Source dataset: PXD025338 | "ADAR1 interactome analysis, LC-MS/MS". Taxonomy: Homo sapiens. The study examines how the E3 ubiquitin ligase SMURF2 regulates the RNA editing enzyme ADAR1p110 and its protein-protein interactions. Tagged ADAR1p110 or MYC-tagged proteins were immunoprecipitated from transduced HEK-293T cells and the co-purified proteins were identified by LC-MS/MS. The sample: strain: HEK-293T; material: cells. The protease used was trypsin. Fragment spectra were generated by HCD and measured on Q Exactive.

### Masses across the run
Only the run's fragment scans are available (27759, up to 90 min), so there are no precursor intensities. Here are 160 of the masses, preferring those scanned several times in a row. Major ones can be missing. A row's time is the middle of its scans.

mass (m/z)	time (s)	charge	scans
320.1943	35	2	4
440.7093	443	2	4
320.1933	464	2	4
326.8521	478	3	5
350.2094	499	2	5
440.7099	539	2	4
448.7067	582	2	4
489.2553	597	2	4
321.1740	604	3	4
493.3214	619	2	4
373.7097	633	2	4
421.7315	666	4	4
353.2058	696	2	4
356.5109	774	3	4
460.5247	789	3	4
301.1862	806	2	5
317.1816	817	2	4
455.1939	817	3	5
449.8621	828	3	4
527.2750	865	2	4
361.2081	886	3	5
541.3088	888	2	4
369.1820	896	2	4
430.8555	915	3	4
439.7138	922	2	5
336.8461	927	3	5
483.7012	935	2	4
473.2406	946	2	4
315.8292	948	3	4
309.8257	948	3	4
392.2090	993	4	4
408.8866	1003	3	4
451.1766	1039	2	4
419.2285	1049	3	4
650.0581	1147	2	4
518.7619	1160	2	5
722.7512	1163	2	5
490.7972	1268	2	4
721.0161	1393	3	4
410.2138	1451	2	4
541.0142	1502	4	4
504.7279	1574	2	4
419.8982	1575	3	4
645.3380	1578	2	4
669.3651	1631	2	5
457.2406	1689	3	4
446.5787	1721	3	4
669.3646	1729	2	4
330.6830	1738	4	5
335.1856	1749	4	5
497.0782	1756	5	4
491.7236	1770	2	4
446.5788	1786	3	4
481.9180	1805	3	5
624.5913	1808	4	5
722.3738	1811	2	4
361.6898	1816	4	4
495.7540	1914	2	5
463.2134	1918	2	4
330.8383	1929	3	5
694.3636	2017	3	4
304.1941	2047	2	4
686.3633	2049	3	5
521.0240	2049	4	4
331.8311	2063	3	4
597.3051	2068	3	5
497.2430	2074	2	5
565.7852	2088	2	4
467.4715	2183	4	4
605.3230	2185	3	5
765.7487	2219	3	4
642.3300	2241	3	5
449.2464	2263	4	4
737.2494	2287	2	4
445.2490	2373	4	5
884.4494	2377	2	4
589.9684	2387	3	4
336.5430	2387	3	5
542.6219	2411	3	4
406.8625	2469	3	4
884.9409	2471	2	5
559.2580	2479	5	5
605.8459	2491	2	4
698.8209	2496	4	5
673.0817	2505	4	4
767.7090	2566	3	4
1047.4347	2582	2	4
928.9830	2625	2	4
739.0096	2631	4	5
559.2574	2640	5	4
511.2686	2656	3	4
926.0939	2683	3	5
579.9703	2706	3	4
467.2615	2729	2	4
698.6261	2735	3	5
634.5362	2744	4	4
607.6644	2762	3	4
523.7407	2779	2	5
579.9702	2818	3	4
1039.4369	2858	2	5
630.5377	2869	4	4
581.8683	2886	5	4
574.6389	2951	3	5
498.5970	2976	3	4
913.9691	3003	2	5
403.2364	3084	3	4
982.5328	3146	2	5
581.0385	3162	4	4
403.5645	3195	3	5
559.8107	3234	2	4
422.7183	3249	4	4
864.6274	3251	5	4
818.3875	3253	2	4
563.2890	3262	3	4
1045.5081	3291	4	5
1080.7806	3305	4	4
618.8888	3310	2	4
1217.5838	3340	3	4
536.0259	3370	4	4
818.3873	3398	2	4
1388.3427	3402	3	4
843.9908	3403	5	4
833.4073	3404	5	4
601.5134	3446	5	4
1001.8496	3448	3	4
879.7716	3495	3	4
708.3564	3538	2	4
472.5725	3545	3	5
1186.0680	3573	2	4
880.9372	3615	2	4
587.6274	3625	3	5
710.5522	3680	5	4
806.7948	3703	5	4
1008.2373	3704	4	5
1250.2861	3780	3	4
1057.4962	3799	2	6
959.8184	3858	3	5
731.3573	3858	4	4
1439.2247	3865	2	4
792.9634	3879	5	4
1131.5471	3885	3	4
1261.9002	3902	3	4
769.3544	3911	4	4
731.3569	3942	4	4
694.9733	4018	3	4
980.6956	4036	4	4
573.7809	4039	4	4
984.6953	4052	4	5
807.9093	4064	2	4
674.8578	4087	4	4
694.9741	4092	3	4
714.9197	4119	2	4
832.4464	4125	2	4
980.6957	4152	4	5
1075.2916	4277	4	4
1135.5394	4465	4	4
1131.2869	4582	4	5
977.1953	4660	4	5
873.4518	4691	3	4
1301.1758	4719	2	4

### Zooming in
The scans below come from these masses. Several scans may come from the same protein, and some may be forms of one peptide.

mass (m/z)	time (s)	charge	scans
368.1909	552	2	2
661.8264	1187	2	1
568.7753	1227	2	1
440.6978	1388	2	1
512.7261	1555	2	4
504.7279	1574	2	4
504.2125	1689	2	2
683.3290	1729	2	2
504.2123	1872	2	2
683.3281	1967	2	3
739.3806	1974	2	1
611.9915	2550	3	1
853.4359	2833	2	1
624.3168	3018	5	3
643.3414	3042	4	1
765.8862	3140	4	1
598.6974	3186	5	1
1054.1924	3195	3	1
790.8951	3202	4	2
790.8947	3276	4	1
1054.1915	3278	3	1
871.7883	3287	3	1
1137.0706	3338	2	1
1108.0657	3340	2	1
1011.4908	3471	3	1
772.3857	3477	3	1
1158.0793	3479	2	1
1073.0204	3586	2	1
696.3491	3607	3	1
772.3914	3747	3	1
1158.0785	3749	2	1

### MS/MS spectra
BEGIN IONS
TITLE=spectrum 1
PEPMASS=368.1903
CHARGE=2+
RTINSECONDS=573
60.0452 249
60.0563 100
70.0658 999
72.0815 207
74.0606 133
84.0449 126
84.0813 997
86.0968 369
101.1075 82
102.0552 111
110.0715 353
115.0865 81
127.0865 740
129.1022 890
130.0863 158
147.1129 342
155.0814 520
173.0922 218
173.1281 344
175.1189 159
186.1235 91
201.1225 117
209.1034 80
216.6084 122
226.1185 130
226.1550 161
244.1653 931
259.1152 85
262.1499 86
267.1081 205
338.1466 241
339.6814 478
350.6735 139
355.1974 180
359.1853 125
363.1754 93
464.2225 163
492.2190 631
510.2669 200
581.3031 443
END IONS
Peptide candidates:
1) GPAHEPK (prob. 0.90)
Annotation: Imm-P (70.0658) | Imm-E-18 (84.0449) | Imm-K-17 (84.0813) | Imm-K (101.1075) | Imm-E (102.0552) | Imm-H (110.0715) | a2 (127.0865) | y1-18 (129.1022) | y1-17 (130.0863) | y1 (147.1129) | b2 (155.0814) | int. AH (209.1034) | b3 (226.1185) | y2-18 (226.1550) | y2 (244.1653) | int. HE (267.1081) | int. AHE (338.1466) | y6^2+ (339.6814) | y3-18 (355.1974) | precursor-18^2+ (359.1853) | b4 (363.1754) | a5 (464.2225) | b5 (492.2190) | y4 (510.2669) | y5 (581.3031)

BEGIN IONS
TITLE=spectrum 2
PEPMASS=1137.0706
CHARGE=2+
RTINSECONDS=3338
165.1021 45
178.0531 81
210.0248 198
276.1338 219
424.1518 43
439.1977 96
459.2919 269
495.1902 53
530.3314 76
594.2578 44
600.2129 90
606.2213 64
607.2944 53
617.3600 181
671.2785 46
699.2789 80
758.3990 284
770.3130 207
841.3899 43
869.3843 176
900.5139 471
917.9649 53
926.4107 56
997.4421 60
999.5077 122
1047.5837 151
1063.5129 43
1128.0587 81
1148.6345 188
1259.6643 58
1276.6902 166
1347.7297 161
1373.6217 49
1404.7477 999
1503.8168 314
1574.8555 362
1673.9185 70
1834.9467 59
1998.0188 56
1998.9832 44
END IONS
Peptide candidates: no confident match

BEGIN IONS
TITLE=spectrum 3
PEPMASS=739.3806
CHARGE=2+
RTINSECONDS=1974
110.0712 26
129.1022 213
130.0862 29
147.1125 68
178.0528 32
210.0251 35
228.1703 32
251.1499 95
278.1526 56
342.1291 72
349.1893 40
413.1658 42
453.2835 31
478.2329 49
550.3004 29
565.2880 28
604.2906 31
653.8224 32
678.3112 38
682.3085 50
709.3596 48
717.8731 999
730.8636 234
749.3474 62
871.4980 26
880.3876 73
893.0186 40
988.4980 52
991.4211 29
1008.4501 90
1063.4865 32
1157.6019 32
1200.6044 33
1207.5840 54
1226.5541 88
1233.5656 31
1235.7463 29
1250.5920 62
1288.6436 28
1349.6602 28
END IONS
Peptide candidates:
1) KVAK[+43.0058]QMAAEEAMK (prob. 0.65)
2) K[+43.0058]VAKQMAAEEAMK (prob. 0.15)
The fragments leave the site open.
Annotation for the first candidate: y1-18 (129.1022) | y1-17 (130.0862) | y1 (147.1125) | b2 (228.1703) | y2 (278.1526) | y3 (349.1893) | b4-17 (453.2835) | y4 (478.2329) | b10^2+ (565.2880) | y6 (678.3112) | precursor-17^2+ (730.8636) | y7 (749.3474) | y8 (880.3876) | y9-17 (991.4211) | y9 (1008.4501) | b11 (1200.6044) | y11-17 (1233.5656) | y11 (1250.5920) | y12 (1349.6602)

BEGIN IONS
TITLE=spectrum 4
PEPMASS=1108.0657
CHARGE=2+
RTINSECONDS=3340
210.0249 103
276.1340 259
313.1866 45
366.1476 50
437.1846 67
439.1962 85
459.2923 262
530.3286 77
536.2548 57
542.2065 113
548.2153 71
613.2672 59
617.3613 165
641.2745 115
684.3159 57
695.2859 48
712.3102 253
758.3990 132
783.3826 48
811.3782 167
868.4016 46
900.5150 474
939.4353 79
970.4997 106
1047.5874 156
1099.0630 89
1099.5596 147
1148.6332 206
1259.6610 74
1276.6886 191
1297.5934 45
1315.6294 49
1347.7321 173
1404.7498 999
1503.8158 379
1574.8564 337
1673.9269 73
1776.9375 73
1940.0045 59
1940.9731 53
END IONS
Peptide candidates:
1) FQYCVAVGAQTFPSVSAPSKK (prob. 0.99)
Annotation: b2 (276.1340) | int. PSK (313.1866) | int. YCV (366.1476) | int. YCVA (437.1846) | b3 (439.1962) | y4 (459.2923) | y5 (530.3286) | b4 (542.2065) | y6 (617.3613) | b5 (641.2745) | a6 (684.3159) | b6-17 (695.2859) | b6 (712.3102) | a7 (783.3826) | b7 (811.3782) | b8 (868.4016) | y9 (900.5150) | b9 (939.4353) | y19^2+ (970.4997) | y10 (1047.5874) | precursor-18^2+ (1099.0630) | precursor-17^2+ (1099.5596) | y11 (1148.6332) | y12-17 (1259.6610) | y12 (1276.6886) | b12-18 (1297.5934) | b12 (1315.6294) | y13 (1347.7321) | y14 (1404.7498) | y15 (1503.8158) | y16 (1574.8564) | y17 (1673.9269) | y18 (1776.9375) | y19 (1940.0045)

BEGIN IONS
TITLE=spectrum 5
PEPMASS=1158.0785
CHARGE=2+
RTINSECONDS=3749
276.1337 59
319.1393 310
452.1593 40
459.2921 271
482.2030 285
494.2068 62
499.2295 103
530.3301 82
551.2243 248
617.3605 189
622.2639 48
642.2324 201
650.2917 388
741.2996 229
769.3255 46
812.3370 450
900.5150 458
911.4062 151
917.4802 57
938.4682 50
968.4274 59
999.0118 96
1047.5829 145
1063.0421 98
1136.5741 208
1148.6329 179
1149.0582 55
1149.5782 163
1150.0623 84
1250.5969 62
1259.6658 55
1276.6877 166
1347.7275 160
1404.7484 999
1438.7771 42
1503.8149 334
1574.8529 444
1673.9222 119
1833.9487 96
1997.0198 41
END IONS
Against scan 4, this peptide measures about 100.03 Da heavier. The peaks in common include that scan's y10, y11, y12, y13, y14, y15, y16 and y17. Shifted by that mass: that scan's b4 to 642.2324, b5 to 741.2996, b6 to 812.3370, b7 to 911.4062, b8 to 968.4274.
Peptide candidates:
1) [+43.0058]-FQYC[+57.0215]VAVGAQTFPSVSAPSKK (prob. 0.90)
Annotation: b2 (319.1393) | int. QYC[+57.0215] (452.1593) | y4 (459.2921) | b3 (482.2030) | int. YC[+57.0215]VA (494.2068) | y5 (530.3301) | int. QYC[+57.0215]V (551.2243) | y6 (617.3605) | b4 (642.2324) | b5 (741.2996) | b6 (812.3370) | y9 (900.5150) | b7 (911.4062) | y18^2+ (917.4802) | b8 (968.4274) | y19^2+ (999.0118) | y10 (1047.5829) | y20^2+ (1063.0421) | y11 (1148.6329) | y12-17 (1259.6658) | y12 (1276.6877) | y13 (1347.7275) | y14 (1404.7484) | y15 (1503.8149) | y16 (1574.8529) | y17 (1673.9222) | y18 (1833.9487) | y19 (1997.0198)

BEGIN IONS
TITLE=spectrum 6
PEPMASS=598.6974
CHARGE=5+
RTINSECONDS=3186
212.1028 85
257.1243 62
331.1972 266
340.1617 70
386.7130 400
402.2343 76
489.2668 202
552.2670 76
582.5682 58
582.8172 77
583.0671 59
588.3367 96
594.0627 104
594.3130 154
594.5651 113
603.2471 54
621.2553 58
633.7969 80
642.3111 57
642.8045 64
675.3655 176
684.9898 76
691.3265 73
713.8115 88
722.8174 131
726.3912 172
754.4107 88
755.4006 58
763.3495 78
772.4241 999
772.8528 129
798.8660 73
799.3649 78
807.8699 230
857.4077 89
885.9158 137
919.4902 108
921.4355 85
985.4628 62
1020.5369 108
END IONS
Peptide candidates:
1) EGPAHEPKFQYC[+57.0215]VAVGAQTFPSVSAPSK (prob. 0.99)
Annotation: int. GAQ (257.1243) | y3 (331.1972) | y8^2+ (386.7130) | y4 (402.2343) | y5 (489.2668) | b10-18^2+ (552.2670) | y6 (588.3367) | b6-18 (603.2471) | b6 (621.2553) | b11-18^2+ (633.7969) | b11^2+ (642.8045) | y7 (675.3655) | b12-18^2+ (713.8115) | b12^2+ (722.8174) | y8-18 (754.4107) | y8-17 (755.4006) | b13-18^2+ (763.3495) | y8 (772.4241) | b14-18^2+ (798.8660) | b14-17^2+ (799.3649) | b14^2+ (807.8699) | b15^2+ (857.4077) | b16^2+ (885.9158) | y9 (919.4902) | b17^2+ (921.4355) | b18^2+ (985.4628) | y10 (1020.5369)

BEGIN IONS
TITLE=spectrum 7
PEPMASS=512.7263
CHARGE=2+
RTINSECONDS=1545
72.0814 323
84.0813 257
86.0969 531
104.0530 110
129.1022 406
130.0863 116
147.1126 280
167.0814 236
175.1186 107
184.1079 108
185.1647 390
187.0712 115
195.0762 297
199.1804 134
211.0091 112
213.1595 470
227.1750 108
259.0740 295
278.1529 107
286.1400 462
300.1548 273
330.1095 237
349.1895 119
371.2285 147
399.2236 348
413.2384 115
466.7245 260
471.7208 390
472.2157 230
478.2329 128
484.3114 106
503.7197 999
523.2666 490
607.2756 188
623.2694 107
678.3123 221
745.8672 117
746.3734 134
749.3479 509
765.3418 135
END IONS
Peptide candidates:
1) QM[+15.9949]AAEEAMK (prob. 0.99)
Annotation: Imm-K-17 (84.0813) | Imm-M (104.0530) | y1-18 (129.1022) | y1-17 (130.0863) | y1 (147.1126) | b2-17 (259.0740) | y2 (278.1529) | b3-17 (330.1095) | y3 (349.1895) | y4 (478.2329) | precursor-18^2+ (503.7197) | y5 (607.2756) | y6 (678.3123) | y7 (749.3479)

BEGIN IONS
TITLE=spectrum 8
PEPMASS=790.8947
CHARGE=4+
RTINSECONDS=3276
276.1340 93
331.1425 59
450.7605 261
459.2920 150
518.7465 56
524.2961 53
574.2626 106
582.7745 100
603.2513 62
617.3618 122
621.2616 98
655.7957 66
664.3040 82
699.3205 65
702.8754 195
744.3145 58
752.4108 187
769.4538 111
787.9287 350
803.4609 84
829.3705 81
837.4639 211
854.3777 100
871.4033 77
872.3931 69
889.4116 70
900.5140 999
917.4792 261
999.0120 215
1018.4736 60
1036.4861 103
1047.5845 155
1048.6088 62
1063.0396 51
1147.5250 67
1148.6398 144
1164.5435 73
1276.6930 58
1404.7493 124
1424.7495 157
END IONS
Compared with scan 5, the neutral mass is about 845.41 Da heavier. Shared peaks include that scan's y9, y10, y11, y12, y14, y18^2+, y19^2+ and y20^2+. Shifted by that mass: that scan's b2 to 1164.5435 (b10 here).
Peptide candidates:
1) EGPAHEPK[+43.0058]FQYC[+57.0215]VAVGAQTFPSVSAPSKK (prob. 0.90)
Annotation: int. FQ (276.1340) | int. C[+57.0215]VA (331.1425) | y9^2+ (450.7605) | y4 (459.2920) | b9^2+ (518.7465) | y10^2+ (524.2961) | b10-17^2+ (574.2626) | b10^2+ (582.7745) | b6-18 (603.2513) | y6 (617.3618) | b6 (621.2616) | b11-17^2+ (655.7957) | b11^2+ (664.3040) | y14^2+ (702.8754) | b12^2+ (744.3145) | y15^2+ (752.4108) | y16^2+ (787.9287) | y8 (803.4609) | b14^2+ (829.3705) | y17^2+ (837.4639) | b8-18 (871.4033) | b8-17 (872.3931) | b8 (889.4116) | y9 (900.5140) | y18^2+ (917.4792) | y19^2+ (999.0120) | b9-18 (1018.4736) | b9 (1036.4861) | y10 (1047.5845) | y20^2+ (1063.0396) | b10-17 (1147.5250) | y11 (1148.6398) | b10 (1164.5435) | y12 (1276.6930) | y14 (1404.7493)

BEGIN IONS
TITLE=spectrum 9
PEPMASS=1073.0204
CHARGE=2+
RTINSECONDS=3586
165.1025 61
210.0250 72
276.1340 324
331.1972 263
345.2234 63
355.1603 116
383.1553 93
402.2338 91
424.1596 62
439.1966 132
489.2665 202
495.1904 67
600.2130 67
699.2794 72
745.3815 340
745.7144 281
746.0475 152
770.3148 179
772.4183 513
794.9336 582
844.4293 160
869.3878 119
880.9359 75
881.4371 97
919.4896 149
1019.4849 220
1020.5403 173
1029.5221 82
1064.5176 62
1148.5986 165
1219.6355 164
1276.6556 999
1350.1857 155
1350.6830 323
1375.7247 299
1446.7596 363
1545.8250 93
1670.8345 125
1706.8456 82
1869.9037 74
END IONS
Peptide candidates: none found

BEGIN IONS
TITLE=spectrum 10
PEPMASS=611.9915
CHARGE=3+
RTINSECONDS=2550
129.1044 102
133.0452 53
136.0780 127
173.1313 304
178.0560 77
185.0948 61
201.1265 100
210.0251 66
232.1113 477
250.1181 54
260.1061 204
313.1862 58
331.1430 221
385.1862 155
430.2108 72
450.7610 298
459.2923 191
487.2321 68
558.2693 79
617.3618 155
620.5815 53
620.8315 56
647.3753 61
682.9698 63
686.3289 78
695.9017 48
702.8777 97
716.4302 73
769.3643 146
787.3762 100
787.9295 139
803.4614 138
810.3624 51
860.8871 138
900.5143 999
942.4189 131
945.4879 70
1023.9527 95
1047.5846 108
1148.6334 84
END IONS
Against scan 4, the neutral mass is about 381.16 Da lighter. Recurring here: scan 4's y4, y6, y9, y10 and y11. Shifted by that mass: scan 4's b5 to 260.1061 (b2 here), b6 to 331.1430 (b3 here), b7 to 430.2108 (b4 here), b8 to 487.2321 (b5 here), b9 to 558.2693 (b6 here).
Peptide candidates:
1) C[+57.0215]VAVGAQTFPSVSAPSKK (prob. 0.99)
Annotation: a1 (133.0452) | a2 (232.1113) | b2 (260.1061) | int. PSK (313.1862) | b3 (331.1430) | b4 (430.2108) | y9^2+ (450.7610) | y4 (459.2923) | b5 (487.2321) | b6 (558.2693) | y6 (617.3618) | b7 (686.3289) | y14^2+ (702.8777) | y7 (716.4302) | b8-18 (769.3643) | b8 (787.3762) | y16^2+ (787.9295) | y8 (803.4614) | y9 (900.5143) | y10 (1047.5846) | y11 (1148.6334)

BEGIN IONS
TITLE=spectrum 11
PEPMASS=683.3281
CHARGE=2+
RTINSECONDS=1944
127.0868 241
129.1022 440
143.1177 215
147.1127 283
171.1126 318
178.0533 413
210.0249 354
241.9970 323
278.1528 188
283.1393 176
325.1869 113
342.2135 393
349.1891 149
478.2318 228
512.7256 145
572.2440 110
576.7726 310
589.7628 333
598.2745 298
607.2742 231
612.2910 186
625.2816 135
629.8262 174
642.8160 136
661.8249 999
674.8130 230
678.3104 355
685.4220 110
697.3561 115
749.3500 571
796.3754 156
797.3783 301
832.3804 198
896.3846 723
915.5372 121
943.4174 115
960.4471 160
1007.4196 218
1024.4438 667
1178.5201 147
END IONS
Compared with scan 7, the neutral mass is about 341.20 Da heavier. The peaks in common include that scan's y1, y2, y3, y4, y5, y6 and y7.
Peptide candidates:
1) VAK[+43.0058]QM[+15.9949]AAEEAMK (prob. 0.85)
Annotation: y1-18 (129.1022) | a2 (143.1177) | y1 (147.1127) | b2 (171.1126) | y2 (278.1528) | b3-17 (325.1869) | b3 (342.2135) | y3 (349.1891) | y4 (478.2318) | y9^2+ (512.7256) | y10-17^2+ (589.7628) | y10^2+ (598.2745) | y5 (607.2742) | y11-17^2+ (625.2816) | precursor-17^2+ (674.8130) | y6 (678.3104) | y7 (749.3500) | y8-64 (832.3804) | y8 (896.3846) | y9-64 (960.4471) | y9-17 (1007.4196) | y9 (1024.4438) | y10-17 (1178.5201)

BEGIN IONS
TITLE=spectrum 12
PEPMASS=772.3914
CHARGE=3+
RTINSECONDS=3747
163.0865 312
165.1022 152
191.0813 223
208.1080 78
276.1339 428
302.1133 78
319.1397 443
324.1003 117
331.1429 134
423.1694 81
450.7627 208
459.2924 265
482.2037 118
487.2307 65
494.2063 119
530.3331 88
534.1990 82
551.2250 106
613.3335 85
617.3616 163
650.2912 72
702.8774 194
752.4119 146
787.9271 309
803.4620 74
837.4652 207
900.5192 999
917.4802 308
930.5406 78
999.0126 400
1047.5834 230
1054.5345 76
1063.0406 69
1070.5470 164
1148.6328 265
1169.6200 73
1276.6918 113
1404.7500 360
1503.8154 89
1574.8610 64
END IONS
Same neutral mass as scan 5, in a different charge state and at about the same time. Shared peaks include scan 5's y11, y12, y14, y15, y16, y18^2+, y19^2+ and y20^2+.
Peptide candidates:
1) [+43.0058]-FQYC[+57.0215]VAVGAQTFPSVSAPSKK (prob. 0.75)
Annotation: a1 (163.0865) | b1 (191.0813) | b2-17 (302.1133) | b2 (319.1397) | int. YC[+57.0215] (324.1003) | int. C[+57.0215]VA (331.1429) | int. YC[+57.0215]V (423.1694) | y9^2+ (450.7627) | y4 (459.2924) | b3 (482.2037) | int. YC[+57.0215]VA (494.2063) | y5 (530.3331) | int. QYC[+57.0215]V (551.2250) | y6 (617.3616) | y14^2+ (702.8774) | y15^2+ (752.4119) | y16^2+ (787.9271) | y8 (803.4620) | y17^2+ (837.4652) | y9 (900.5192) | y18^2+ (917.4802) | y19^2+ (999.0126) | y10 (1047.5834) | y20-17^2+ (1054.5345) | y20^2+ (1063.0406) | y11 (1148.6328) | y12 (1276.6918) | y14 (1404.7500) | y15 (1503.8154) | y16 (1574.8610)

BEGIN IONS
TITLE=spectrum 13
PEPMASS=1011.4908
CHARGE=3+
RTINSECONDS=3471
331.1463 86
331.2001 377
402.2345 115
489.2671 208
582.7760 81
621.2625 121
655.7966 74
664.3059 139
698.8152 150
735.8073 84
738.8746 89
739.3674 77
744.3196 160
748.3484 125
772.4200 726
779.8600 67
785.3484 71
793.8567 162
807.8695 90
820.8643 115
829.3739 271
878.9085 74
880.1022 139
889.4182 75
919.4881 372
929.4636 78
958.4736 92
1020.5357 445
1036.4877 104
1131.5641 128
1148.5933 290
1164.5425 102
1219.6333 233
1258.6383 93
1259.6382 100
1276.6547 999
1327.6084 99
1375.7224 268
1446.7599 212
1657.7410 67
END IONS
Relative to scan 6, the neutral mass is about 43.00 Da heavier. Shared peaks include scan 6's b6, y3, y4, y5, y8, y9 and y10. Moved by the same mass, divided by the ion's charge: that scan's b11^2+ to 664.3059, b12^2+ to 744.3196, b14^2+ to 829.3739, b15^2+ to 878.9085.
Peptide candidates:
1) EGPAHEPK[+43.0058]FQYC[+57.0215]VAVGAQTFPSVSAPSK (prob. 0.90)
Annotation: int. C[+57.0215]VA (331.1463) | y3 (331.2001) | y4 (402.2345) | y5 (489.2671) | b10^2+ (582.7760) | b6 (621.2625) | b11-17^2+ (655.7966) | b11^2+ (664.3059) | b12-17^2+ (735.8073) | b12^2+ (744.3196) | y8 (772.4200) | b13-17^2+ (785.3484) | b13^2+ (793.8567) | b14-17^2+ (820.8643) | b14^2+ (829.3739) | b15^2+ (878.9085) | b8 (889.4182) | y9 (919.4881) | y10 (1020.5357) | b9 (1036.4877) | y11-17 (1131.5641) | y11 (1148.5933) | b10 (1164.5425) | y12 (1219.6333) | y13-18 (1258.6383) | y13-17 (1259.6382) | y13 (1276.6547) | b11 (1327.6084) | y14 (1375.7224) | y15 (1446.7599) | b14 (1657.7410)

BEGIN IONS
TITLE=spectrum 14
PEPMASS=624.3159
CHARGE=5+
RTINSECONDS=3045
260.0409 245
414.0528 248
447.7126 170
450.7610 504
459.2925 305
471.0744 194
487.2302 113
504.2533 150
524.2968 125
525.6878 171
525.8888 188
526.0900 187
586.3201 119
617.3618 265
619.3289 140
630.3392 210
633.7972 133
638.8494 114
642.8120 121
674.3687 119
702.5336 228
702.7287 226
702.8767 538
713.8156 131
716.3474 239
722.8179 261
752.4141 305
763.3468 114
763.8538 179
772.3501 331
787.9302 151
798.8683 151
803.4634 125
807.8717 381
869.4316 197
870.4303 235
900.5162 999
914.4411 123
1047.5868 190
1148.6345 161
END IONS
Compared with scan 8, the neutral mass is about 43.01 Da lighter. The peaks in common include scan 8's y9, y9^2+, y10, y10^2+, y11, y14^2+, y15^2+ and y16^2+. Moved by the same mass, divided by the ion's charge: scan 8's b11^2+ to 642.8120, b12^2+ to 722.8179, b14^2+ to 807.8717.
Peptide candidates:
1) EGPAHEPKFQYC[+57.0215]VAVGAQTFPSVSAPSKK (prob. 0.90)
Annotation: y9^2+ (450.7610) | y4 (459.2925) | y10^2+ (524.2968) | y6 (617.3618) | y12-17^2+ (630.3392) | b11-18^2+ (633.7972) | y12^2+ (638.8494) | b11^2+ (642.8120) | y13^2+ (674.3687) | y14^2+ (702.8767) | b12-18^2+ (713.8156) | b12^2+ (722.8179) | y15^2+ (752.4141) | b13-18^2+ (763.3468) | b13-18^2+ 13C (763.8538) | b13^2+ (772.3501) | y16^2+ (787.9302) | b14-18^2+ (798.8683) | y8 (803.4634) | b14^2+ (807.8717) | y9 (900.5162) | y10 (1047.5868) | y11 (1148.6345)

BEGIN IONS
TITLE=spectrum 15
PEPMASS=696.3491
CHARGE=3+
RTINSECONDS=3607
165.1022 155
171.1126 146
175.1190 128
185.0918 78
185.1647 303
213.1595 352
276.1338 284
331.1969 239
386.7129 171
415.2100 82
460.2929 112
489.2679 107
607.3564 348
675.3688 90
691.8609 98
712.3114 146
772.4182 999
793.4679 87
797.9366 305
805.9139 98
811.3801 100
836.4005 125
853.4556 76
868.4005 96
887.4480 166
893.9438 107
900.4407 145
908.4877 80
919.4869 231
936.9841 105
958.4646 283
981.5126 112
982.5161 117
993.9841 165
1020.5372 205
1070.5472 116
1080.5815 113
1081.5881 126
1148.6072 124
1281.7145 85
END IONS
Compared with scan 4, the neutral mass is about 128.09 Da lighter. Shared peaks include that scan's b2, b6, b7 and b8. Moved by the same mass: scan 4's y4 to 331.1969 (y3 here), y6 to 489.2679 (y5 here), y9 to 772.4182 (y8 here), y10 to 919.4869 (y9 here), y11 to 1020.5372 (y10 here).
Peptide candidates:
1) FQYCVAVGAQTFPSVSAPSK (prob. 0.99)
Annotation: b2 (276.1338) | y3 (331.1969) | y8^2+ (386.7129) | y5 (489.2679) | y7 (675.3688) | b6 (712.3114) | y8 (772.4182) | b7 (811.3801) | b8 (868.4005) | y9 (919.4869) | y10 (1020.5372)

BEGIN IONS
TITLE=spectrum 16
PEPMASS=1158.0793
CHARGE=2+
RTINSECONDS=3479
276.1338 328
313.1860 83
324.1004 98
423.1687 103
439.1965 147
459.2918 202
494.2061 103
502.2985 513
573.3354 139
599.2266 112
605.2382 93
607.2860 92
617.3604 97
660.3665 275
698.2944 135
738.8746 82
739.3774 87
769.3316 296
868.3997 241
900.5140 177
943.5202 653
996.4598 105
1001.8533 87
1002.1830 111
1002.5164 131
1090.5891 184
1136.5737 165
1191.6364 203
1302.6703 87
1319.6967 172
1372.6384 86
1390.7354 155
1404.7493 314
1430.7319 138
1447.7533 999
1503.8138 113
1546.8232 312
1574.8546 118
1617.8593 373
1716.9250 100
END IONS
Compared with scan 4, this peptide measures about 100.03 Da heavier. The peaks in common include that scan's b2 and b3. Moved by the same mass: scan 4's y13 to 1447.7533 (y14 here).
Peptide candidates:
1) FQYC[+57.0215]VAVGAQTFPSVSAPSK[+43.0058]K (prob. 0.90)
Annotation: b2 (276.1338) | int. YC[+57.0215] (324.1004) | int. YC[+57.0215]V (423.1687) | b3 (439.1965) | int. YC[+57.0215]VA (494.2061) | y4 (502.2985) | y5 (573.3354) | b4 (599.2266) | y6 (660.3665) | b5 (698.2944) | b6 (769.3316) | b7 (868.3997) | y9 (943.5202) | b9 (996.4598) | y10 (1090.5891) | y11 (1191.6364) | y12-17 (1302.6703) | y12 (1319.6967) | b12 (1372.6384) | y13 (1390.7354) | y14-17 (1430.7319) | y14 (1447.7533) | y15 (1546.8232) | y16 (1617.8593) | y17 (1716.9250)

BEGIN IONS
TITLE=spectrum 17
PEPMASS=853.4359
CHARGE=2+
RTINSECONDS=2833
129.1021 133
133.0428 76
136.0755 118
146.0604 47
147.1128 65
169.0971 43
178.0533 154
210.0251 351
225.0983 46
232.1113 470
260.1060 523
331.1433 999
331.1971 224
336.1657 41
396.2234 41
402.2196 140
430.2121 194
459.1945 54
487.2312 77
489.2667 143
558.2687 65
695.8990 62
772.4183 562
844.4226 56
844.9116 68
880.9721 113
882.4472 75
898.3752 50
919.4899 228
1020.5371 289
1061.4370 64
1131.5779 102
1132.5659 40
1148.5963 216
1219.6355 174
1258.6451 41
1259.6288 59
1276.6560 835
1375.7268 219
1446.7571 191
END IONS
Against scan 10, this peptide measures about 128.10 Da lighter. The peaks in common include scan 10's b2, b3, b4, b5 and b6. Shifted by that mass: scan 10's y4 to 331.1971 (y3 here), y6 to 489.2667 (y5 here), y9 to 772.4183 (y8 here), y10 to 919.4899 (y9 here), y11 to 1020.5371 (y10 here).
Peptide candidates:
1) C[+57.0215]VAVGAQTFPSVSAPSK (prob. 0.99)
Annotation: y1-18 (129.1021) | a1 (133.0428) | y1 (147.1128) | int. AP (169.0971) | a2 (232.1113) | b2 (260.1060) | b3 (331.1433) | y3 (331.1971) | a4 (402.2196) | b4 (430.2121) | b5 (487.2312) | y5 (489.2667) | b6 (558.2687) | y8 (772.4183) | precursor-18^2+ (844.4226) | precursor-17^2+ (844.9116) | y9 (919.4899) | y10 (1020.5371) | y11-17 (1131.5779) | y11 (1148.5963) | y12 (1219.6355) | y13-18 (1258.6451) | y13-17 (1259.6288) | y13 (1276.6560) | y14 (1375.7268) | y15 (1446.7571)

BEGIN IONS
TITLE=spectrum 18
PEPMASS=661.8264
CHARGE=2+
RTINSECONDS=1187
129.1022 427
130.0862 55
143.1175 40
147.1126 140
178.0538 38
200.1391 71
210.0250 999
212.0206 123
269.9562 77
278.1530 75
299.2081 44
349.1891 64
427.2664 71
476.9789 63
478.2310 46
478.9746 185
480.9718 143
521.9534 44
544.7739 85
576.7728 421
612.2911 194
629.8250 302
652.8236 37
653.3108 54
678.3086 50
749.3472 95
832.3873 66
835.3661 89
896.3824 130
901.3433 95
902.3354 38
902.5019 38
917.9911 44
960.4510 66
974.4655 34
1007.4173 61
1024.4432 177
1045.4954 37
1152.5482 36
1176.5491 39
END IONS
Relative to scan 11, the neutral mass is about 43.00 Da lighter. Recurring here: scan 11's y1, y2, y3, y4, y6, y7, y8 and y9. Moved by the same mass, divided by the ion's charge: that scan's b3 to 299.2081, y10^2+ to 576.7728.
Peptide candidates:
1) VAKQM[+15.9949]AAEEAMK (prob. 0.99)
Annotation: y1-18 (129.1022) | y1-17 (130.0862) | a2 (143.1175) | y1 (147.1126) | y2 (278.1530) | b3 (299.2081) | y3 (349.1891) | b4 (427.2664) | y4 (478.2310) | y10-64^2+ (544.7739) | y10^2+ (576.7728) | y11^2+ (612.2911) | precursor-64^2+ (629.8250) | precursor-18^2+ (652.8236) | precursor-17^2+ (653.3108) | y6 (678.3086) | y7 (749.3472) | y8-64 (832.3873) | y8 (896.3824) | y9-64 (960.4510) | b9 (974.4655) | y9-17 (1007.4173) | y9 (1024.4432) | b10 (1045.4954) | y10 (1152.5482) | b11 (1176.5491)

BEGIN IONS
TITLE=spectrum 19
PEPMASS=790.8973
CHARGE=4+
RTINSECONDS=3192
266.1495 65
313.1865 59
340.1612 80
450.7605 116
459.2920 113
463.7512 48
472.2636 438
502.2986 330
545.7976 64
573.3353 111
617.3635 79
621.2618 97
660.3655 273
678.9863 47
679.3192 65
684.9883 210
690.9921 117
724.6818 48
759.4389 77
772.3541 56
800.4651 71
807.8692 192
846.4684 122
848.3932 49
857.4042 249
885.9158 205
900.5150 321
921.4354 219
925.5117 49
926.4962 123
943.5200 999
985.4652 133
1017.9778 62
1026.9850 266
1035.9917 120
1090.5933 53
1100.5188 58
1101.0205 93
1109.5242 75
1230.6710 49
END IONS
Relative to scan 14, this peptide measures about 43.02 Da heavier. Recurring here: that scan's b13^2+ and b14^2+. Moved by the same mass, divided by the ion's charge: that scan's y4 to 502.2986, y6 to 660.3655, y8 to 846.4684, y9 to 943.5200, y9^2+ to 472.2636.
Peptide candidates:
1) EGPAHEPKFQYC[+57.0215]VAVGAQTFPSVSAPSK[+43.0058]K (prob. 0.85)
Annotation: y9-17^2+ (463.7512) | y9^2+ (472.2636) | y4 (502.2986) | y10^2+ (545.7976) | y5 (573.3353) | b6 (621.2618) | y6 (660.3655) | b19^3+ (690.9921) | y7 (759.4389) | b13^2+ (772.3541) | b14^2+ (807.8692) | y8 (846.4684) | b15-18^2+ (848.3932) | b15^2+ (857.4042) | b16^2+ (885.9158) | b17^2+ (921.4354) | y9-18 (925.5117) | y9-17 (926.4962) | y9 (943.5200) | b18^2+ (985.4652) | b19-18^2+ (1026.9850) | b19^2+ (1035.9917) | y10 (1090.5933) | b20-18^2+ (1100.5188) | b20-18^2+ 13C (1101.0205) | b20^2+ (1109.5242)

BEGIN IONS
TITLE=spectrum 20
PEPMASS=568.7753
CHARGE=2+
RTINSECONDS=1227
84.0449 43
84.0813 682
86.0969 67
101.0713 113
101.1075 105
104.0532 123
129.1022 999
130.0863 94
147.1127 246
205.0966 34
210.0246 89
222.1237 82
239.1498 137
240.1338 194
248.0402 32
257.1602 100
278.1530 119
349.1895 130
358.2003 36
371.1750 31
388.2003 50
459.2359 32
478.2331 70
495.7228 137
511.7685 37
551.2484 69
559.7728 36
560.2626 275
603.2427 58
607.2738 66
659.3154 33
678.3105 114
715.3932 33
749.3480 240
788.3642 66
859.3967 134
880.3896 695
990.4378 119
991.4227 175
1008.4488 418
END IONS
Relative to scan 7, the neutral mass is about 112.10 Da heavier. The peaks in common include that scan's y1, y2, y3, y4, y5, y6 and y7.
Peptide candidates:
1) KQMAAEEAMK (prob. 0.99)
Annotation: Imm-E-18 (84.0449) | Imm-K-17 (84.0813) | Imm-Q (101.0713) | a1 (101.1075) | Imm-M (104.0532) | y1-18 (129.1022) | y1-17 (130.0863) | y1 (147.1127) | b2-18 (239.1498) | b2-17 (240.1338) | b2 (257.1602) | y2 (278.1530) | y3 (349.1895) | b3-17 (371.1750) | b3 (388.2003) | b4 (459.2359) | y4 (478.2331) | b9^2+ (495.7228) | precursor-18^2+ (559.7728) | precursor-17^2+ (560.2626) | y5 (607.2738) | b6 (659.3154) | y6 (678.3105) | y7 (749.3480) | b7 (788.3642) | b8 (859.3967) | y8 (880.3896) | b9 (990.4378) | y9-17 (991.4227) | y9 (1008.4488)

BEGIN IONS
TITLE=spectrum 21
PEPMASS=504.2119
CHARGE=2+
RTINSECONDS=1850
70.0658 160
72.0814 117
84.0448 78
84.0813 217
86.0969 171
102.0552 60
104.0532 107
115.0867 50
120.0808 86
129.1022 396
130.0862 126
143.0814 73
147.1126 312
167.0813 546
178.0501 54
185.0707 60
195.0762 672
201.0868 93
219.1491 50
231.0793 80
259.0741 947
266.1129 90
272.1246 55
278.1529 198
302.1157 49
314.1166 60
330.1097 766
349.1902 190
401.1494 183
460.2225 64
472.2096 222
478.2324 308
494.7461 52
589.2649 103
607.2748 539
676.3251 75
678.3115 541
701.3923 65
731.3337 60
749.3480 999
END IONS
Relative to scan 7, the neutral mass is about 17.03 Da lighter. Recurring here: scan 7's y1, y2, y3, y4, y5, y6 and y7.
Peptide candidates:
1) [-17.0265]-QM[+15.9949]AAEEAMK (prob. 0.99)
Annotation: a1 (84.0448) | Imm-K-17 (84.0813) | Imm-E (102.0552) | Imm-M (104.0532) | int. AA-28 (115.0867) | y1-18 (129.1022) | y1-17 (130.0862) | int. AA (143.0814) | y1 (147.1126) | b2-64 (195.0762) | int. AE (201.0868) | a2 (231.0793) | b2 (259.0741) | b3-64 (266.1129) | int. AAE (272.1246) | y2 (278.1529) | a3 (302.1157) | b3 (330.1097) | y3 (349.1902) | b4 (401.1494) | y4-18 (460.2225) | precursor-64^2+ (472.2096) | y4 (478.2324) | y5-18 (589.2649) | y5 (607.2748) | y6 (678.3115) | y7-18 (731.3337) | y7 (749.3480)

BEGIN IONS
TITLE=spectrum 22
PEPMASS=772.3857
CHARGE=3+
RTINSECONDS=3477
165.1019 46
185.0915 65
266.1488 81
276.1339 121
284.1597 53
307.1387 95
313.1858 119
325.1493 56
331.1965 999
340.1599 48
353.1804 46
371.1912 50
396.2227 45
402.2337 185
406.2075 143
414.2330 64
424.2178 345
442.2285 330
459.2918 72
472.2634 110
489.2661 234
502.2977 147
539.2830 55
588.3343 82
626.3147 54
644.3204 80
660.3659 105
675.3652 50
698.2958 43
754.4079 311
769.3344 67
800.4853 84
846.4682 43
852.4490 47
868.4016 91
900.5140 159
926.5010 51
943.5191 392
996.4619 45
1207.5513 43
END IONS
Peptide candidates:
1) FQYC[+57.0215]VAVGAQTFPSVSAPSK[+43.0058]K (prob. 0.40)
Annotation: int. PSV-18 (266.1488) | b2 (276.1339) | int. PSV (284.1597) | int. PSVS (371.1912) | int. PSVSA (442.2285) | y9^2+ (472.2634) | y4 (502.2977) | int. PSVSAP (539.2830) | y6 (660.3659) | b5 (698.2958) | b6 (769.3344) | y8 (846.4682) | b7 (868.4016) | y9-17 (926.5010) | y9 (943.5191) | b9 (996.4619) | b11-18 (1207.5513)

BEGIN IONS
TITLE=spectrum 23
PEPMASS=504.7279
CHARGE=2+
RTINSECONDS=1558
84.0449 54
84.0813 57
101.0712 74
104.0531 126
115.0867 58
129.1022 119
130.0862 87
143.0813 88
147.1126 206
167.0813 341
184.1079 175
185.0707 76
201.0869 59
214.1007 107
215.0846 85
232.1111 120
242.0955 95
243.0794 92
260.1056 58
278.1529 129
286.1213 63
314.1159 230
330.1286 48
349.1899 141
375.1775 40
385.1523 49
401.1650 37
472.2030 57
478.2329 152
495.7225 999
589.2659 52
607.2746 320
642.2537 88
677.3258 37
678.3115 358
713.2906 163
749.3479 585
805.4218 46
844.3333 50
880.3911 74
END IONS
Relative to scan 7, this peptide measures about 16.00 Da lighter. Shared peaks include scan 7's y1, y2, y3, y4, y5, y6 and y7.
Peptide candidates:
1) QMAAEEAMK (prob. 0.99)
Annotation: Imm-E-18 (84.0449) | Imm-K-17 (84.0813) | a1 (101.0712) | Imm-M (104.0531) | int. AA-28 (115.0867) | y1-18 (129.1022) | y1-17 (130.0862) | int. AA (143.0813) | y1 (147.1126) | int. AE (201.0869) | a2 (232.1111) | b2-18 (242.0955) | b2-17 (243.0794) | b2 (260.1056) | y2 (278.1529) | b3-17 (314.1159) | int. AEE (330.1286) | y3 (349.1899) | y7^2+ (375.1775) | b4-17 (385.1523) | int. AAEE (401.1650) | y4 (478.2329) | precursor-18^2+ (495.7225) | y5-18 (589.2659) | y5 (607.2746) | b6-18 (642.2537) | y6 (678.3115) | b7-18 (713.2906) | y7 (749.3479) | b8-18 (844.3333) | y8 (880.3911)

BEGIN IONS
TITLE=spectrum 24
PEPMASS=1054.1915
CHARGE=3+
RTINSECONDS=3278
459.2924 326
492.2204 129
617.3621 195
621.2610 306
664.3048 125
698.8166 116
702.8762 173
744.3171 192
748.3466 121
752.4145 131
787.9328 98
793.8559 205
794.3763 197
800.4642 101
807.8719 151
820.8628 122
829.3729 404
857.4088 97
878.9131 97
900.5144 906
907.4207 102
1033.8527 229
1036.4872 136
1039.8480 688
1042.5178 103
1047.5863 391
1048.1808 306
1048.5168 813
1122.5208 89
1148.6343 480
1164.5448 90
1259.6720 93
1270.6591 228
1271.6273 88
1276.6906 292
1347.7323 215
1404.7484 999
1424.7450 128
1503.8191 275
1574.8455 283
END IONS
Same neutral mass as scan 8, at another charge and at about the same time. Recurring here: scan 8's y9, y10, y11, y12, y14, y14^2+, y15^2+ and y16^2+.
Peptide candidates:
1) EGPAHEPK[+43.0058]FQYC[+57.0215]VAVGAQTFPSVSAPSKK (prob. 0.75)
Annotation: y4 (459.2924) | b5 (492.2204) | y6 (617.3621) | b6 (621.2610) | b11^2+ (664.3048) | y14^2+ (702.8762) | b12^2+ (744.3171) | y15^2+ (752.4145) | y16^2+ (787.9328) | b13^2+ (793.8559) | b14-17^2+ (820.8628) | b14^2+ (829.3729) | b15^2+ (878.9131) | y9 (900.5144) | b16^2+ (907.4207) | b9 (1036.4872) | y10 (1047.5863) | precursor-18^3+ (1048.1808) | precursor-17^3+ (1048.5168) | b20-17^2+ (1122.5208) | y11 (1148.6343) | b10 (1164.5448) | y12-17 (1259.6720) | y23^2+ (1270.6591) | y12 (1276.6906) | y13 (1347.7323) | y14 (1404.7484) | y15 (1503.8191) | y16 (1574.8455)

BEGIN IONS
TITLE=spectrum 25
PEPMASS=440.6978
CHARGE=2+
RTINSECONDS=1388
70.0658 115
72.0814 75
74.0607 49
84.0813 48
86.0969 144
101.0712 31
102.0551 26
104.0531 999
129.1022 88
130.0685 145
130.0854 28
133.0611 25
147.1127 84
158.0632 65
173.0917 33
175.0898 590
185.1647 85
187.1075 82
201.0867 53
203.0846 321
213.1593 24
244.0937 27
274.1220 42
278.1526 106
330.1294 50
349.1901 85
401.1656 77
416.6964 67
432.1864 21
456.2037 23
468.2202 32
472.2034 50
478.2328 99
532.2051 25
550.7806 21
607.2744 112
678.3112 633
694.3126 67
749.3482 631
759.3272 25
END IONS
Relative to scan 23, this peptide measures about 128.06 Da lighter. The peaks in common include scan 23's y1, y2, y3, y4, y5, y6 and y7.
Peptide candidates:
1) MAAEEAMK (prob. 0.99)
Annotation: Imm-K-17 (84.0813) | Imm-E (102.0551) | Imm-M (104.0531) | y1-18 (129.1022) | y1-17 (130.0854) | y1 (147.1127) | int. AE-28 (173.0917) | a2 (175.0898) | int. AE (201.0867) | b2 (203.0846) | b3 (274.1220) | y2 (278.1526) | int. AEE (330.1294) | y3 (349.1901) | int. AAEE (401.1656) | precursor-17^2+ (432.1864) | y4 (478.2328) | b5 (532.2051) | y5 (607.2744) | y6 (678.3112) | y7 (749.3482)

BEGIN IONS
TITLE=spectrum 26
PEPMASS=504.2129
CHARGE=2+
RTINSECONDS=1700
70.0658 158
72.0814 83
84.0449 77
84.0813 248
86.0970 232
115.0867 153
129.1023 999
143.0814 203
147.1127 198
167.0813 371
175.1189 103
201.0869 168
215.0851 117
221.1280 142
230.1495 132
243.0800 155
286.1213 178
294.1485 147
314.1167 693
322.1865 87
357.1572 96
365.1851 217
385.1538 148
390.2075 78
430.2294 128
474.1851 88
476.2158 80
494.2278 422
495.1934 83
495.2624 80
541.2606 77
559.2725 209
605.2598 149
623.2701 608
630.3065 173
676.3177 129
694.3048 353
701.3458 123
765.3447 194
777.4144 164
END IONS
Peptide candidates:
1) [-17.0265]-QMAAEEAM[+15.9949]K (prob. 0.99)
Annotation: a1 (84.0449) | Imm-K-17 (84.0813) | int. AA-28 (115.0867) | y1-18 (129.1023) | int. AA (143.0814) | y1 (147.1127) | int. AE (201.0869) | a2 (215.0851) | y2-64 (230.1495) | b2 (243.0800) | a3 (286.1213) | y2 (294.1485) | b3 (314.1167) | a4 (357.1572) | y3 (365.1851) | b4 (385.1538) | y4-64 (430.2294) | y4-18 (476.2158) | y4 (494.2278) | y5-64 (559.2725) | y5-18 (605.2598) | y5 (623.2701) | y6-64 (630.3065) | y6 (694.3048) | y7-64 (701.3458) | y7 (765.3447)

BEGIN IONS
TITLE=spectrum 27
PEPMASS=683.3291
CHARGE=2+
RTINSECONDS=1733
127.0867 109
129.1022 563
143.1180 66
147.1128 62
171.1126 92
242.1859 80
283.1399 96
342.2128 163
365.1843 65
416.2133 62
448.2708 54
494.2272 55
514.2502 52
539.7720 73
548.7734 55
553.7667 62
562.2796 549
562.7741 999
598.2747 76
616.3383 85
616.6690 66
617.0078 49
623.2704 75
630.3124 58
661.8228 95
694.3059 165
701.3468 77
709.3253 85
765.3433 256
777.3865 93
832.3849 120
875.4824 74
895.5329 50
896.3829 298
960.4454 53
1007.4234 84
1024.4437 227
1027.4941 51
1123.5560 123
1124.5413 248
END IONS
The same precursor as scan 11, but 4 min earlier. A modification may sit on another residue here, which would move the fragments between the two sites. Recurring here: scan 11's b2, b3, y1, y8, y9 and y10^2+.
Peptide candidates:
1) VAK[+43.0058]QMAAEEAM[+15.9949]K (prob. 0.90)
Annotation: y1-18 (129.1022) | a2 (143.1180) | y1 (147.1128) | b2 (171.1126) | b3 (342.2128) | y3 (365.1843) | y4 (494.2272) | y10^2+ (598.2747) | y5 (623.2704) | y6-64 (630.3124) | y6 (694.3059) | y7-64 (701.3468) | y7 (765.3433) | y8-64 (832.3849) | y8 (896.3829) | y9-64 (960.4454) | y9-17 (1007.4234) | y9 (1024.4437)

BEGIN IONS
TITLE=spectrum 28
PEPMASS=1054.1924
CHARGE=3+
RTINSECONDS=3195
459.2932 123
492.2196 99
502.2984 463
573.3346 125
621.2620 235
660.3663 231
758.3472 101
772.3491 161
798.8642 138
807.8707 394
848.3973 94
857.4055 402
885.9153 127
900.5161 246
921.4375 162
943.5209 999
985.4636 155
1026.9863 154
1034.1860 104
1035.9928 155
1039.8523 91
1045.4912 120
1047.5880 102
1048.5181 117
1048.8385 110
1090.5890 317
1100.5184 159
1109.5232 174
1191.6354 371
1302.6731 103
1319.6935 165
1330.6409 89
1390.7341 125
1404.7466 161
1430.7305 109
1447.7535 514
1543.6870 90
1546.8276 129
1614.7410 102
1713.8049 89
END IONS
Peptide candidates:
1) EGPAHEPKFQYC[+57.0215]VAVGAQTFPSVSAPSK[+43.0058]K (prob. 0.40)
Annotation: b5 (492.2196) | y4 (502.2984) | y5 (573.3346) | b6 (621.2620) | y6 (660.3663) | b13^2+ (772.3491) | b14-18^2+ (798.8642) | b14^2+ (807.8707) | b15-18^2+ (848.3973) | b15^2+ (857.4055) | b16^2+ (885.9153) | b17^2+ (921.4375) | y9 (943.5209) | b18^2+ (985.4636) | b19-18^2+ (1026.9863) | b19^2+ (1035.9928) | precursor-17^3+ (1048.5181) | y10 (1090.5890) | b20-18^2+ (1100.5184) | b20^2+ (1109.5232) | y11 (1191.6354) | y12-17 (1302.6731) | y12 (1319.6935) | y13 (1390.7341) | y14-17 (1430.7305) | y14 (1447.7535) | b13 (1543.6870) | y15 (1546.8276) | b14 (1614.7410) | b15 (1713.8049)

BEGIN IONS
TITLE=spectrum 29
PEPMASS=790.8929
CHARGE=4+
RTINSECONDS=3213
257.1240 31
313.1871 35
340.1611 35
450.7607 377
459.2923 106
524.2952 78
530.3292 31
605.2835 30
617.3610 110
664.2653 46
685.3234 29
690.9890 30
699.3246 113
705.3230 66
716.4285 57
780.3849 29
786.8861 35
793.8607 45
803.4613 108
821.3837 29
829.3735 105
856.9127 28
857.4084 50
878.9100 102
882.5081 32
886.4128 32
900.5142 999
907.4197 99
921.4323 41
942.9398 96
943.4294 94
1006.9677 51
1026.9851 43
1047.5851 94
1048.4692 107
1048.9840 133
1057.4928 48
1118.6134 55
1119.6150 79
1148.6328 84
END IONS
The same precursor as scan 8. A modification may sit on another residue here, which would move the fragments between the two sites. Recurring here: scan 8's y4, y6, y8, y9, y9^2+, y10, y10^2+ and y11.
Peptide candidates:
1) [+43.0058]-EGPAHEPKFQYC[+57.0215]VAVGAQTFPSVSAPSKK (prob. 0.65)
Annotation: int. GAQ (257.1240) | int. PSK (313.1871) | y9^2+ (450.7607) | y4 (459.2923) | y10^2+ (524.2952) | y5 (530.3292) | b16^3+ (605.2835) | y6 (617.3610) | b6 (664.2653) | b19^3+ (705.3230) | y7 (716.4285) | b13^2+ (793.8607) | y8 (803.4613) | b14^2+ (829.3735) | b15^2+ (878.9100) | y9-18 (882.5081) | y9 (900.5142) | b16^2+ (907.4197) | b17^2+ (942.9398) | b18^2+ (1006.9677) | y10 (1047.5851) | b19-17^2+ (1048.9840) | b19^2+ (1057.4928) | y11 (1148.6328)

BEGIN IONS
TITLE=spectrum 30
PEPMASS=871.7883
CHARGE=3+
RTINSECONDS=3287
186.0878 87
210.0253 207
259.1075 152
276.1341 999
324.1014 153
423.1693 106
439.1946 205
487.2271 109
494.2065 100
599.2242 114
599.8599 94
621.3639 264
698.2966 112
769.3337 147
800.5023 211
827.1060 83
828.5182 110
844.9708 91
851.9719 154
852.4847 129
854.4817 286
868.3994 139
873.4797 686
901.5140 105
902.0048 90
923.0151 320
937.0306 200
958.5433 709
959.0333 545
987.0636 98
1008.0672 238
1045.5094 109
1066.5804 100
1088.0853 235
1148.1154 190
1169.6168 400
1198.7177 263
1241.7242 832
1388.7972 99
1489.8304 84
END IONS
Peptide candidates:
1) FQYC[+57.0215]VAVGAQTFPSVSAPSK[+43.0058]KVAK (prob. 0.20)
2) FQYC[+57.0215]VAVGAQTFPSVSAPSKK[+43.0058]VAK (prob. 0.15)
The fragments leave the site open.
Annotation for the first candidate: b2-17 (259.1075) | b2 (276.1341) | int. YC[+57.0215] (324.1014) | int. YC[+57.0215]V (423.1693) | b3 (439.1946) | int. YC[+57.0215]VA (494.2065) | b4 (599.2242) | y12^2+ (621.3639) | b5 (698.2966) | b6 (769.3337) | y7 (800.5023) | y16^2+ (844.9708) | b7 (868.3994) | y17^2+ (873.4797) | y18^2+ (923.0151) | y19^2+ (958.5433) | y20^2+ (1008.0672) | y21^2+ (1088.0853) | y22^2+ (1169.6168) | y12 (1241.7242) | y13 (1388.7972) | y14 (1489.8304)

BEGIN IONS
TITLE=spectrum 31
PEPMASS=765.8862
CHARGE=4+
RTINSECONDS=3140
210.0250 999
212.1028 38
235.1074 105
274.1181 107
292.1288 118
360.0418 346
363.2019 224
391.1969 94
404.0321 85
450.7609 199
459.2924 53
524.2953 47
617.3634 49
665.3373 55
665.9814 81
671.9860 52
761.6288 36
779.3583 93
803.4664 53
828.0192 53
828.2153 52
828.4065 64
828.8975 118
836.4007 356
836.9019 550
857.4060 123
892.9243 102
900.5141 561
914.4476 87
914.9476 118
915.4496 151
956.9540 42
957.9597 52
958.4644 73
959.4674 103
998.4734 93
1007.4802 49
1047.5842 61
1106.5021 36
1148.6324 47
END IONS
Against scan 14, this peptide measures about 57.03 Da lighter. Shared peaks include scan 14's y4, y6, y8, y9, y9^2+, y10, y10^2+ and y11. Moved by the same mass, divided by the ion's charge: that scan's b14^2+ to 779.3583.
Peptide candidates:
1) EGPAHEPKFQYCVAVGAQTFPSVSAPSKK (prob. 0.90)
Annotation: y9^2+ (450.7609) | y4 (459.2924) | y10^2+ (524.2953) | y6 (617.3634) | b19^3+ (671.9860) | precursor-17^4+ (761.6288) | b14^2+ (779.3583) | y8 (803.4664) | b8-18 (828.4065) | b15^2+ (828.8975) | b16^2+ (857.4060) | b17^2+ (892.9243) | y9 (900.5141) | b18^2+ (956.9540) | b19-18^2+ (998.4734) | b19^2+ (1007.4802) | y10 (1047.5842) | y11 (1148.6324)

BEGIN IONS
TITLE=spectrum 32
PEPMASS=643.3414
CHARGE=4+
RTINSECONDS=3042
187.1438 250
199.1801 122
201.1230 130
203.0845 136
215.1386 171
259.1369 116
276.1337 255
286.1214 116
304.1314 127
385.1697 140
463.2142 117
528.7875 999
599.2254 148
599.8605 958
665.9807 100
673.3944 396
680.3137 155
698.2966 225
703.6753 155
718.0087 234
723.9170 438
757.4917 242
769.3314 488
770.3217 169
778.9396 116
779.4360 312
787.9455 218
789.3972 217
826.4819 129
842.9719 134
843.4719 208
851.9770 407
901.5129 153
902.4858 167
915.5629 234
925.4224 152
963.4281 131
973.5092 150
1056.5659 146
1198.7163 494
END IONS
Against scan 16, the neutral mass is about 255.19 Da heavier. Recurring here: that scan's b2, b4, b5 and b6. Moved by the same mass: that scan's y4 to 757.4917 (y7 here), y6 to 915.5629 (y9 here), y9 to 1198.7163 (y12 here).
Peptide candidates:
1) FQYC[+57.0215]VAVGAQTFPSVSAPSKKVAK (prob. 0.99)
Annotation: y2-17 (201.1230) | b2 (276.1337) | b4 (599.2254) | y12^2+ (599.8605) | y13^2+ (673.3944) | b5 (698.2966) | y14^2+ (723.9170) | y7 (757.4917) | b6 (769.3314) | y15-18^2+ (778.9396) | y15-17^2+ (779.4360) | y15^2+ (787.9455) | y17-18^2+ (842.9719) | y17-17^2+ (843.4719) | y17^2+ (851.9770) | y18^2+ (901.5129) | y9 (915.5629) | b8 (925.4224) | y12 (1198.7163)

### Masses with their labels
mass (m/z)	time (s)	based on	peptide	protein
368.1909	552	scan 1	GPAHEPK	ADAR
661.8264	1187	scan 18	VAKQM[+15.9949]AAEEAMK	ADAR
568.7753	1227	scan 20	KQMAAEEAMK	ADAR
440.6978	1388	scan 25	MAAEEAMK	ADAR
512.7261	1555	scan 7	QM[+15.9949]AAEEAMK	ADAR
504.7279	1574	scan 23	QMAAEEAMK	ADAR
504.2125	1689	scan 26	[-17.0265]-QMAAEEAM[+15.9949]K	ADAR
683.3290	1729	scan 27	VAK[+43.0058]QMAAEEAM[+15.9949]K	ADAR
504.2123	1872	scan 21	[-17.0265]-QM[+15.9949]AAEEAMK	ADAR
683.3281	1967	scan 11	VAK[+43.0058]QM[+15.9949]AAEEAMK	ADAR
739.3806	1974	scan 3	KVAK[+43.0058]QMAAEEAMK (site uncertain)	ADAR
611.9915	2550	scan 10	C[+57.0215]VAVGAQTFPSVSAPSKK	ADAR
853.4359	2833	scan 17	C[+57.0215]VAVGAQTFPSVSAPSK	ADAR
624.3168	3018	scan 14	EGPAHEPKFQYC[+57.0215]VAVGAQTFPSVSAPSKK	ADAR
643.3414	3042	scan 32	FQYC[+57.0215]VAVGAQTFPSVSAPSKKVAK	ADAR
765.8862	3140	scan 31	EGPAHEPKFQYCVAVGAQTFPSVSAPSKK	ADAR
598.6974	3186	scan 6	EGPAHEPKFQYC[+57.0215]VAVGAQTFPSVSAPSK	ADAR
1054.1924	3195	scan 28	EGPAHEPKFQYC[+57.0215]VAVGAQTFPSVSAPSK[+43.0058]K (only a guess)	ADAR, if the peptide is right
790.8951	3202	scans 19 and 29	EGPAHEPKFQYC[+57.0215]VAVGAQTFPSVSAPSK[+43.0058]K	ADAR
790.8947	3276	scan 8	EGPAHEPK[+43.0058]FQYC[+57.0215]VAVGAQTFPSVSAPSKK	ADAR
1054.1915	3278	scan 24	EGPAHEPK[+43.0058]FQYC[+57.0215]VAVGAQTFPSVSAPSKK (uncertain)	ADAR, if the peptide is right
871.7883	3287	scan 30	FQYC[+57.0215]VAVGAQTFPSVSAPSK[+43.0058]KVAK (only a guess)	ADAR, if the peptide is right
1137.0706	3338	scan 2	not assigned	-
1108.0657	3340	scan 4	FQYCVAVGAQTFPSVSAPSKK	ADAR
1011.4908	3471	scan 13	EGPAHEPK[+43.0058]FQYC[+57.0215]VAVGAQTFPSVSAPSK	ADAR
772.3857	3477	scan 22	FQYC[+57.0215]VAVGAQTFPSVSAPSK[+43.0058]K (only a guess)	ADAR, if the peptide is right
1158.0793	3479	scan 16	FQYC[+57.0215]VAVGAQTFPSVSAPSK[+43.0058]K	ADAR
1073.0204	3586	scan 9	not assigned	-
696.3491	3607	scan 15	FQYCVAVGAQTFPSVSAPSK	ADAR
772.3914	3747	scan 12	[+43.0058]-FQYC[+57.0215]VAVGAQTFPSVSAPSKK (uncertain)	ADAR, if the peptide is right
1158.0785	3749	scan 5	[+43.0058]-FQYC[+57.0215]VAVGAQTFPSVSAPSKK	ADAR

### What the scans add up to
- Scans 1, 3, 4, 5, 6, 7, 8, 10, 11, 13, 14, 15, 16, 17, 18, 19, 20, 21, 23, 25, 26, 27, 31 and 32: 13 peptides of Double-stranded RNA-specific adenosine deaminase (ADAR, P55265). These scans cover residues 638-678 of its 1226 residues. Scans 12, 22, 24, 28, 29 and 30 may belong here too.